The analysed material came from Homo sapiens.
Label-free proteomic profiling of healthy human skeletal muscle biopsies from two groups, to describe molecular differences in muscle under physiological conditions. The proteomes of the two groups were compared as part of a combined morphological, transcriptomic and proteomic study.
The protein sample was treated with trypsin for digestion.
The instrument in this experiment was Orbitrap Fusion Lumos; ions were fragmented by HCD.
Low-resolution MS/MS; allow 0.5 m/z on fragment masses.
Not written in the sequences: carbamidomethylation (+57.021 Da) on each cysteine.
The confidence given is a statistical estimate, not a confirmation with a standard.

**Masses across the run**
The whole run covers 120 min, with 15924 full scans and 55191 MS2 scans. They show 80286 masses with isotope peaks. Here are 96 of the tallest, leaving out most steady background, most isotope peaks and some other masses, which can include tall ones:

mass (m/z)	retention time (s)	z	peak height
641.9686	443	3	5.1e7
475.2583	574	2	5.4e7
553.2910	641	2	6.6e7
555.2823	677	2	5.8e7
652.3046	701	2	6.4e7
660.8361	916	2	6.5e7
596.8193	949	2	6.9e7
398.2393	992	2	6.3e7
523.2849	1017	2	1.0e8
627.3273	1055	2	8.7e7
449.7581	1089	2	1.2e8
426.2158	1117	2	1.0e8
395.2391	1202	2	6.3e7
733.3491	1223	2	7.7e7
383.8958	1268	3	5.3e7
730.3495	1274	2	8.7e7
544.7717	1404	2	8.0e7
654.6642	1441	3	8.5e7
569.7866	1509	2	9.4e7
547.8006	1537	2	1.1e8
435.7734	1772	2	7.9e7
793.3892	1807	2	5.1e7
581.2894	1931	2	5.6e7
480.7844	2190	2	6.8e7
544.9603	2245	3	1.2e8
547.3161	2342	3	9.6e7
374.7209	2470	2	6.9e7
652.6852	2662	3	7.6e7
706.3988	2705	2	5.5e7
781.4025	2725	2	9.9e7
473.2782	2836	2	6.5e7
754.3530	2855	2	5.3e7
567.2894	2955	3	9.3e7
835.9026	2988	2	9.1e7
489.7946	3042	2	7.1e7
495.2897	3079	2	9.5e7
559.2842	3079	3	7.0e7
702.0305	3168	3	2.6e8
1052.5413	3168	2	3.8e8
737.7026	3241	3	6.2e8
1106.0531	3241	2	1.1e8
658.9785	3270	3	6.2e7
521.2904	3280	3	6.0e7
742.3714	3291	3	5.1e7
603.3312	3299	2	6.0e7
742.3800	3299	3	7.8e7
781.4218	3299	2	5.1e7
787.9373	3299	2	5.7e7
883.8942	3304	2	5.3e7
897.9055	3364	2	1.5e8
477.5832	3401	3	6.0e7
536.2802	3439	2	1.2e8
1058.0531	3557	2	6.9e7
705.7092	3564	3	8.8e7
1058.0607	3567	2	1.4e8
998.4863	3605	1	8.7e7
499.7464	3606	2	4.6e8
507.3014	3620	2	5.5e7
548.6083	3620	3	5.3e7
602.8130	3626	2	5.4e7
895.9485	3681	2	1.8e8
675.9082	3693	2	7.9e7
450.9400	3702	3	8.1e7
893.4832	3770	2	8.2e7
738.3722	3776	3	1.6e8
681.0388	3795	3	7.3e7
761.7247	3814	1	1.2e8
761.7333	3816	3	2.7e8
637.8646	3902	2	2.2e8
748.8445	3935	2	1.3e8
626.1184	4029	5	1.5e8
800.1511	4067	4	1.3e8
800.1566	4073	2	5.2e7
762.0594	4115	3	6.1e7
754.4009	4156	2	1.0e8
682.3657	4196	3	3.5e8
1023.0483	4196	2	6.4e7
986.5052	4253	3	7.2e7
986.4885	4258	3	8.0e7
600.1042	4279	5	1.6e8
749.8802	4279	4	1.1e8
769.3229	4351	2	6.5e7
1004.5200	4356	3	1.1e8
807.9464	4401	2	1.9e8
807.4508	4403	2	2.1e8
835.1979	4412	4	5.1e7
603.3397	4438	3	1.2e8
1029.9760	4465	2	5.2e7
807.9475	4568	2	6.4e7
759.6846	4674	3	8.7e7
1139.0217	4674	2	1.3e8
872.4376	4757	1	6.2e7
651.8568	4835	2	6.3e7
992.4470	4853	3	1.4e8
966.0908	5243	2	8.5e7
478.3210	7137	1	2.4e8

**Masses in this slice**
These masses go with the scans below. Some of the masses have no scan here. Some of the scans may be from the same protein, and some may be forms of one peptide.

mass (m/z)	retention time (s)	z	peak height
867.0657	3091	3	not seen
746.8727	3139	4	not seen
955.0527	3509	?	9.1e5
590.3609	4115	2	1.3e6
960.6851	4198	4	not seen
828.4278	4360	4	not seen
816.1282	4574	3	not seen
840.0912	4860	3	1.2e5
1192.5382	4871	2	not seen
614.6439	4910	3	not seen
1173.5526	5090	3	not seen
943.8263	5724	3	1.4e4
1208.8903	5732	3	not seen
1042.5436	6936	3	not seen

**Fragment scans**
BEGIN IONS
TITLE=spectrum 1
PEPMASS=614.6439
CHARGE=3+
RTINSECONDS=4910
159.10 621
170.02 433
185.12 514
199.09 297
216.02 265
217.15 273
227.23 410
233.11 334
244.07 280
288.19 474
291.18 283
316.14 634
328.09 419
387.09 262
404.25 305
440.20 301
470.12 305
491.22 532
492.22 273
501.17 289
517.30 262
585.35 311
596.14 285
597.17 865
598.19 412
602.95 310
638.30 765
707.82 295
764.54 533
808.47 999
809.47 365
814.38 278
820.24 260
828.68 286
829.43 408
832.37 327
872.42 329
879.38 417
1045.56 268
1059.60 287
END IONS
Best match: SPASLTMSGMAGLFSISGK (confidence 0.90)
Protein: Thioredoxin-related transmembrane protein 4 (TMX4, Q9H1E5)
Marked peaks: 291.18 -> y3+; 404.25 -> y4+; 491.22 -> y5+; 638.30 -> y6+; 808.47 -> y8+; 879.38 -> y9+; 440.20 -> y9++; 829.43 -> y17++; 185.12 -> b2+; 832.37 -> b9+; 602.95 -> b13++; 814.38 -> b9-H2O+; 820.24 -> b17++ or y17-H2O++; 809.47 -> y8+ iso1

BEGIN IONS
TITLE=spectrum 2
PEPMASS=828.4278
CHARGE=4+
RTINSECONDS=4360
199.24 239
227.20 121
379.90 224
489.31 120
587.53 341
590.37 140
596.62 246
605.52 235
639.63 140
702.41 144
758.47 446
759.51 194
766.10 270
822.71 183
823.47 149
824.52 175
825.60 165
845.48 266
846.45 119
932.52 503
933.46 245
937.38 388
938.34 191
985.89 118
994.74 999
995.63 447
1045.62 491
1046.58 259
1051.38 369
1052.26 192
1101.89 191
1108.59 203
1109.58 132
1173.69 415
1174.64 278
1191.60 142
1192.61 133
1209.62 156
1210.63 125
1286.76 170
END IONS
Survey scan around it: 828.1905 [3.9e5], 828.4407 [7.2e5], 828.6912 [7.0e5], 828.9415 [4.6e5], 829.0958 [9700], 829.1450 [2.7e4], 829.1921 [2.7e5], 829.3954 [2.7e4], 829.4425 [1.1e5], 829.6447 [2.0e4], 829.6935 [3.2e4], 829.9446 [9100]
Best match: IITHPNFN[+0.9840]GNTLDNDIMLIKLSSPATLNSR (confidence 0.30); or IITHPN[+0.9840]FNGNTLDNDIMLIKLSSPATLNSR (confidence 0.05)
These differ only in where the modification sits.
Protein: Trypsin (P00761, Sus scrofa), a common contaminant, if the peptide is right
Marked peaks (first sequence): 489.31 -> y4+; 590.37 -> y5+; 758.47 -> y7+; 379.90 -> y7++; 845.48 -> y8+; 932.52 -> y9+; 1045.62 -> y10+; 1173.69 -> y11+; 587.53 -> y11++; 1286.76 -> y12+; 766.10 -> y14++; 822.71 -> y15++; 937.38 -> y17++; 994.74 -> y18++; 1051.38 -> y19++; 1101.89 -> y20++; 227.20 -> b2+; 199.24 -> a2+; 759.51 -> y7+ iso1; 846.45 -> y8+ iso1; 933.46 -> y9+ iso1; 1046.58 -> y10+ iso1; 1174.64 -> y11+ iso1

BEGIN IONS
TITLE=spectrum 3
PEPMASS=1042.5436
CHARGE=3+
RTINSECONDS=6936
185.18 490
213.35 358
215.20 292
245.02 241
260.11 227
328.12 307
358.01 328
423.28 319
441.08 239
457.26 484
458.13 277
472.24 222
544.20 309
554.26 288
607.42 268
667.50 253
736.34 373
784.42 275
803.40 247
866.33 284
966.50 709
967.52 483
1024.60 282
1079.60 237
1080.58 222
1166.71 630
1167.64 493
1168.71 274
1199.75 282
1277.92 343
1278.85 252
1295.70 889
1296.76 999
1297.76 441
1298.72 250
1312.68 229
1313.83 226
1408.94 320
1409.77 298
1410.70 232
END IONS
Best match: VLDELTLTKADLEM[+15.9949]QIESLTEELAYLK with an M+1 precursor (confidence 0.50); or VLDELTLTKADLEM[+15.9949]Q[+0.9840]IESLTEELAYLK (confidence 0.30)
The extra dalton could be deamidation or an isotope peak.
Protein: Keratin, type I cytoskeletal 10 (KRT10, P13645) (or a close relative), a common contaminant, if the peptide is right
Marked peaks (first sequence): 260.11 -> y2+; 423.28 -> y3+; 607.42 -> y5+; 736.34 -> y6+; 966.50 -> y8+; 1079.60 -> y9+; 1166.71 -> y10+; 1295.70 -> y11+; 1408.94 -> y12+; 1277.92 -> y22++; 213.35 -> b2+; 328.12 -> b3+; 457.26 -> b4+; 784.42 -> b7+; 1199.75 -> b11+; 1312.68 -> b12+; 185.18 -> a2+; 967.52 -> y8+ iso1; 1167.64 -> y10+ iso1; 1313.83 -> b12+ iso1; 1409.77 -> y12+ iso1

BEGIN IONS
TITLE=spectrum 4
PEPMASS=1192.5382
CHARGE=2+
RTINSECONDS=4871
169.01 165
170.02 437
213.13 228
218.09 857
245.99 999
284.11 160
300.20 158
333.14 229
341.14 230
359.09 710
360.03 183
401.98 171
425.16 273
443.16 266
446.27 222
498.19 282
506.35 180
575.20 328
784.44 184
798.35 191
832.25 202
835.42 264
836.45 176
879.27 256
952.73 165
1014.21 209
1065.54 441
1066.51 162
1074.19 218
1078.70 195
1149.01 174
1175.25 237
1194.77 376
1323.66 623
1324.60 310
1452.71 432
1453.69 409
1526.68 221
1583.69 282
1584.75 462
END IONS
Best match: NMIPDTEMEEETEFLELGTR (confidence 0.99)
Protein: Protein prune homolog 2 (PRUNE2, Q8WUY3)
Marked peaks: 333.14 -> y3+; 446.27 -> y4+; 575.20 -> y5+; 835.42 -> y7+; 1065.54 -> y9+; 1194.77 -> y10+; 1323.66 -> y11+; 1452.71 -> y12+; 1583.69 -> y13+; 245.99 -> b2+; 359.09 -> b3+; 341.14 -> b3-H2O+; 784.44 -> b7-NH3+; 218.09 -> a2+; 360.03 -> b3+ iso1; 836.45 -> y7+ iso1; 1066.51 -> y9+ iso1; 1324.60 -> y11+ iso1; 1453.69 -> y12+ iso1

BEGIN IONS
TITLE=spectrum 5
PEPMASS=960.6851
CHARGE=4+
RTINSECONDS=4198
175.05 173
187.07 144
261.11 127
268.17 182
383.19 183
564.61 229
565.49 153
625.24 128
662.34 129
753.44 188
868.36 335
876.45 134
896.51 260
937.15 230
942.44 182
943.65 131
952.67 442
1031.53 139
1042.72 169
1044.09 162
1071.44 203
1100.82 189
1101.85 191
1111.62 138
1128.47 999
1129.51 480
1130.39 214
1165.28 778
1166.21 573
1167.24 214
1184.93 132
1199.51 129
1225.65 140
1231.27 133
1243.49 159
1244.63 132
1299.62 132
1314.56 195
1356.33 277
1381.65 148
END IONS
Best match: ITAAQALAHAYFAQYHDPDDEPVADPYDQSFESR with an M+1 precursor (confidence 0.70); or ITAAQALAHAYFAQ[+0.9840]YHDPDDEPVADPYDQSFESR (confidence 0.15)
Protein: Mitogen-activated protein kinase 14 (MAPK14, Q16539), if the peptide is right
Marked peaks (first sequence): 175.05 -> y1+; 625.24 -> y5+; 753.44 -> y6+; 868.36 -> y7+; 1031.53 -> y8+; 1128.47 -> y9+; 1243.49 -> y10+; 1314.56 -> y11+; 1111.62 -> b11+; 937.15 -> b17++; 1165.28 -> b21++; 1356.33 -> b25++; 268.17 -> b3-H2O+; 1100.82 -> b20++ or y19-H2O++; 1129.51 -> y9+ iso1; 1244.63 -> y10+ iso1

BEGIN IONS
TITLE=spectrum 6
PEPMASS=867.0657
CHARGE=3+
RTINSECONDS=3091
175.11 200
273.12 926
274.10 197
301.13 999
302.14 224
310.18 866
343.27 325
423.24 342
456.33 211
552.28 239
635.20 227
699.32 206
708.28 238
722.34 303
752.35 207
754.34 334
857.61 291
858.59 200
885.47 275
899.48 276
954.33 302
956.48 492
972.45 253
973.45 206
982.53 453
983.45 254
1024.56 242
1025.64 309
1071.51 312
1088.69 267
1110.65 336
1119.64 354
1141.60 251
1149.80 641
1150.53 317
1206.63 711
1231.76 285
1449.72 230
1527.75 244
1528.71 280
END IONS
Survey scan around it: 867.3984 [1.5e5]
Best match: HYGYNSYSVSNSEKDIMAEIYK with an M+1 precursor (confidence 0.85); or HYGYNSYSVSN[+0.9840]SEKDIMAEIYK (confidence 0.05)
The extra dalton could be deamidation or an isotope peak.
Protein: Cathepsin B (CTSB, P07858)
Marked peaks (first sequence): 310.18 -> y2+; 423.24 -> y3+; 552.28 -> y4+; 754.34 -> y6+; 982.53 -> y8+; 1110.65 -> y9+; 1527.75 -> y13+; 1149.80 -> y20++; 301.13 -> b2+; 635.20 -> b5+; 722.34 -> b6+; 885.47 -> b7+; 972.45 -> b8+; 1071.51 -> b9+; 1088.69 -> b19++; 954.33 -> b8-H2O+; 273.12 -> a2+; 857.61 -> y15++ or b15-H2O++; 983.45 -> y8+ iso1; 1528.71 -> y13+ iso1

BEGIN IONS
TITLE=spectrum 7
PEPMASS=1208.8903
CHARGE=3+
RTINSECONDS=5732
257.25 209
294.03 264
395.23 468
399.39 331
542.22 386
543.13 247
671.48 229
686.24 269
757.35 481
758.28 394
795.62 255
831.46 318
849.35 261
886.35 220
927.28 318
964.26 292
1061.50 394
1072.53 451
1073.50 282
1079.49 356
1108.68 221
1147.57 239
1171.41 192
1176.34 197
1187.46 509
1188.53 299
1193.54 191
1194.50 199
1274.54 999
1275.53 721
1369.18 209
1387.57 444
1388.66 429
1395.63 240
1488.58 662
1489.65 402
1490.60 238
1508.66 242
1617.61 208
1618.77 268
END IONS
Best match: EALKDEYDDLSDLTAAQQETLSDWESQFTFK with an M+1 precursor (confidence 0.75)
Protein: Membrane-associated progesterone receptor component 1 (PGRMC1, O00264), if the peptide is right
Marked peaks: 294.03 -> y2+; 395.23 -> y3+; 542.22 -> y4+; 757.35 -> y6+; 886.35 -> y7+; 1072.53 -> y8+; 1187.46 -> y9+; 1274.54 -> y10+; 1387.57 -> y11+; 1488.58 -> y12+; 1617.61 -> y13+; 686.24 -> b6+; 849.35 -> b7+; 1079.49 -> b9+; 1073.50 -> y8+ iso1; 1188.53 -> y9+ iso1; 1275.53 -> y10+ iso1; 1388.66 -> y11+ iso1; 1489.65 -> y12+ iso1

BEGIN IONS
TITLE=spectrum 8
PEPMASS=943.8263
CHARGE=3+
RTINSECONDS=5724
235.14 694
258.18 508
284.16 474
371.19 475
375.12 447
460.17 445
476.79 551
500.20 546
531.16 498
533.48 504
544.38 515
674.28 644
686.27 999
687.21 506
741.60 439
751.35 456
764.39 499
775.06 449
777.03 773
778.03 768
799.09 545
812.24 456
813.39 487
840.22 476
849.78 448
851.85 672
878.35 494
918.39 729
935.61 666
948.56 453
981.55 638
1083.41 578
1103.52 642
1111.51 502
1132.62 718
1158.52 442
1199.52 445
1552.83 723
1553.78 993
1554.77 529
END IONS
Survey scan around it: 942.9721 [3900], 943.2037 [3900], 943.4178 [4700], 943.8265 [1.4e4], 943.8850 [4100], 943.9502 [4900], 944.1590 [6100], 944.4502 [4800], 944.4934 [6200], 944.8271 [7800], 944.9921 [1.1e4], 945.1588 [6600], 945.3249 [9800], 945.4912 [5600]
Best match: YVNSLSELSGLIPMDCIHIPESIIK with an M+1 precursor (confidence 0.80)
Protein: Protein prune homolog 2 (PRUNE2, Q8WUY3), if the peptide is right
Marked peaks: 460.17 -> y4+; 686.27 -> y6+; 1552.83 -> y13+; 777.03 -> y13++; 918.39 -> y16++; 1083.41 -> y19++; 751.35 -> y20+++; 235.14 -> a2+; 687.21 -> y6+ iso1

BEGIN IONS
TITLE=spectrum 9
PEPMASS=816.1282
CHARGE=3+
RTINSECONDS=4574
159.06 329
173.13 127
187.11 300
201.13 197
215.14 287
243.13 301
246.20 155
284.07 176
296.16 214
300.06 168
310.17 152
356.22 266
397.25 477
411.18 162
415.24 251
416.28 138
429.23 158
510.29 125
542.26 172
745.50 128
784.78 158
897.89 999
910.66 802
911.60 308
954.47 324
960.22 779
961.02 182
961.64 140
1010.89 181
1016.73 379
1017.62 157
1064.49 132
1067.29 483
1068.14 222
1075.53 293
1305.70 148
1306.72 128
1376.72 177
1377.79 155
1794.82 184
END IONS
Best match: LSITLVGSSVLASEDKTLESAVVK (confidence 0.90)
Protein: Protein prune homolog 2 (PRUNE2, Q8WUY3)
Marked peaks: 246.20 -> y2+; 1305.70 -> y12+; 1376.72 -> y13+; 910.66 -> y18++; 960.22 -> y19++; 1016.73 -> y20++; 1067.29 -> y21++; 201.13 -> b2+; 415.24 -> b4+; 296.16 -> b3-H2O+; 397.25 -> b4-H2O+; 510.29 -> b5-H2O+; 173.13 -> a2+ or y3++; 745.50 -> y7+ or y14++; 1306.72 -> y12+ iso1; 1377.79 -> y13+ iso1

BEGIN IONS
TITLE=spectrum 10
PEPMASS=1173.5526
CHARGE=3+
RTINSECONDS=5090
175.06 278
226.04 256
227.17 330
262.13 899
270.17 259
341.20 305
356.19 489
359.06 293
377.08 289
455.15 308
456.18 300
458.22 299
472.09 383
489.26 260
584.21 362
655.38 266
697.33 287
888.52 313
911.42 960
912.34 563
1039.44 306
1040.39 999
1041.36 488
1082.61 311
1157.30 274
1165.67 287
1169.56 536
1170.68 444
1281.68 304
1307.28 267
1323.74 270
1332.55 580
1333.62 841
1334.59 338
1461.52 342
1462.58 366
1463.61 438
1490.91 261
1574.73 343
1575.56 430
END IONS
Best match: ISSLAVTFSPQTEEPEEVLEYEEGSYNLDSR (confidence 0.90)
Protein: Protein prune homolog 2 (PRUNE2, Q8WUY3)
Marked peaks: 175.06 -> y1+; 262.13 -> y2+; 377.08 -> y3+; 911.42 -> y8+; 1040.39 -> y9+; 1169.56 -> y10+; 1332.55 -> y11+; 1461.52 -> y12+; 1574.73 -> y13+; 1307.28 -> y22++; 472.09 -> b5+; 1490.91 -> b14+; 1333.62 -> b24++; 359.06 -> y3-H2O+; 270.17 -> b3-H2O+; 655.38 -> b7-NH3+; 888.52 -> b9-H2O+; 912.34 -> y8+ iso1; 1041.36 -> y9+ iso1; 1170.68 -> y10+ iso1

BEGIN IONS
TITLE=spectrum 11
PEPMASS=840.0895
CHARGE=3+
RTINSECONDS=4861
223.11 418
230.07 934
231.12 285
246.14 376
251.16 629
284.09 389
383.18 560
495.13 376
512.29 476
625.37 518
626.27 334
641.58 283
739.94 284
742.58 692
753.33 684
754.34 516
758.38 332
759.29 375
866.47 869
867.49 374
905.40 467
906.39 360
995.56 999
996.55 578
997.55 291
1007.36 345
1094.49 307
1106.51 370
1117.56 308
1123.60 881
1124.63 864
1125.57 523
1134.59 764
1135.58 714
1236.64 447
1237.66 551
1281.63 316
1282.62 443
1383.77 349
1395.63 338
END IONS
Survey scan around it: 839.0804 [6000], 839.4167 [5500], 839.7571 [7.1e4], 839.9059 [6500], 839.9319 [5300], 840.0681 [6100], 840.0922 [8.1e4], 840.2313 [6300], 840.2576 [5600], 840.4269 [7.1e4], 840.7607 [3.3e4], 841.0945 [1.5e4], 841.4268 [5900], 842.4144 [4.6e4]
Best match: HLNYTEFTQFLQELQLEHAR with an M+1 precursor (confidence 0.70); or HLN[+0.9840]YTEFTQFLQELQLEHAR (confidence 0.10)
Protein: Electrogenic aspartate/glutamate antiporter SLC25A12, mitochondrial (SLC25A12, O75746)
Marked peaks (first sequence): 246.14 -> y2+; 383.18 -> y3+; 512.29 -> y4+; 625.37 -> y5+; 753.33 -> y6+; 866.47 -> y7+; 995.56 -> y8+; 1123.60 -> y9+; 1236.64 -> y10+; 1383.77 -> y11+; 251.16 -> b2+; 758.38 -> b6+; 905.40 -> b7+; 1281.63 -> b10+; 641.58 -> b10++; 223.11 -> a2+; 867.49 -> y7+ iso1; 996.55 -> y8+ iso1

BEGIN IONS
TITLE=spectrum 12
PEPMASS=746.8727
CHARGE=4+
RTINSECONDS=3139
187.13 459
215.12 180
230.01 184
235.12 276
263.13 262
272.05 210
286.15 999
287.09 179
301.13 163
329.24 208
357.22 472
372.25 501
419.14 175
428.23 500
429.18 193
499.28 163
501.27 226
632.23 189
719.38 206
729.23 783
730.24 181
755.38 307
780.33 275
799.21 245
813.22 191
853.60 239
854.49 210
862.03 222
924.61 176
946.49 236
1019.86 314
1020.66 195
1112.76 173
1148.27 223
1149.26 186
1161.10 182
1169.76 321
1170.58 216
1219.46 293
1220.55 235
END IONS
Best match: LGDVYVNDAFGTAHR[+0.9840]AHSSMVGVNLPQK (confidence 0.25); or LGDVYVN[+0.9840]DAFGTAHRAHSSMVGVNLPQK (confidence 0.10)
These differ only in where the modification sits.
Protein: Phosphoglycerate kinase 1 (PGK1, P00558), if the peptide is right
Marked peaks (first sequence): 372.25 -> y3+; 755.38 -> y7+; 428.23 -> y8++; 1019.86 -> y19++; 1112.76 -> y21++; 1169.76 -> y22++; 780.33 -> y22+++; 1219.46 -> y23++; 813.22 -> y23+++; 286.15 -> b3+; 357.22 -> a4+

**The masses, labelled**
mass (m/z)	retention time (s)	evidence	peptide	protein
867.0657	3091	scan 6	HYGYNSYSVSNSEKDIMAEIYK with an M+1 precursor	CTSB
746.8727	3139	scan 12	LGDVYVNDAFGTAHR[+0.9840]AHSSMVGVNLPQK (only a guess)	PGK1, if the peptide is right
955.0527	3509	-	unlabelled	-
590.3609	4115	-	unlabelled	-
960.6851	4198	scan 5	ITAAQALAHAYFAQYHDPDDEPVADPYDQSFESR with an M+1 precursor (uncertain)	MAPK14, if the peptide is right
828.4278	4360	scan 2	IITHPNFN[+0.9840]GNTLDNDIMLIKLSSPATLNSR (only a guess)	Trypsin (P00761) of Sus scrofa, a contaminant, if the peptide is right
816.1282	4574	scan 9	LSITLVGSSVLASEDKTLESAVVK	PRUNE2
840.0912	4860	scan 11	HLNYTEFTQFLQELQLEHAR with an M+1 precursor (modification uncertain)	SLC25A12
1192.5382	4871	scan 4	NMIPDTEMEEETEFLELGTR	PRUNE2
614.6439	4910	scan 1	SPASLTMSGMAGLFSISGK	TMX4
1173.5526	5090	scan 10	ISSLAVTFSPQTEEPEEVLEYEEGSYNLDSR	PRUNE2
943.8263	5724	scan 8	YVNSLSELSGLIPMDCIHIPESIIK with an M+1 precursor (uncertain)	PRUNE2, if the peptide is right
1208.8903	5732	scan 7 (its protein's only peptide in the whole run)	EALKDEYDDLSDLTAAQQETLSDWESQFTFK with an M+1 precursor (uncertain)	PGRMC1, if the peptide is right (rests on one peptide)
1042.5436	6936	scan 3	VLDELTLTKADLEM[+15.9949]QIESLTEELAYLK with an M+1 precursor (uncertain)	KRT10 (or a close relative), a contaminant, if the peptide is right

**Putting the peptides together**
- Scans 4, 9 and 10: 3 peptides of Protein prune homolog 2 (PRUNE2, Q8WUY3). These scans cover residues 103-126, 1383-1413 and 2734-2753 of its 3088 residues. Scan 8 may belong here too.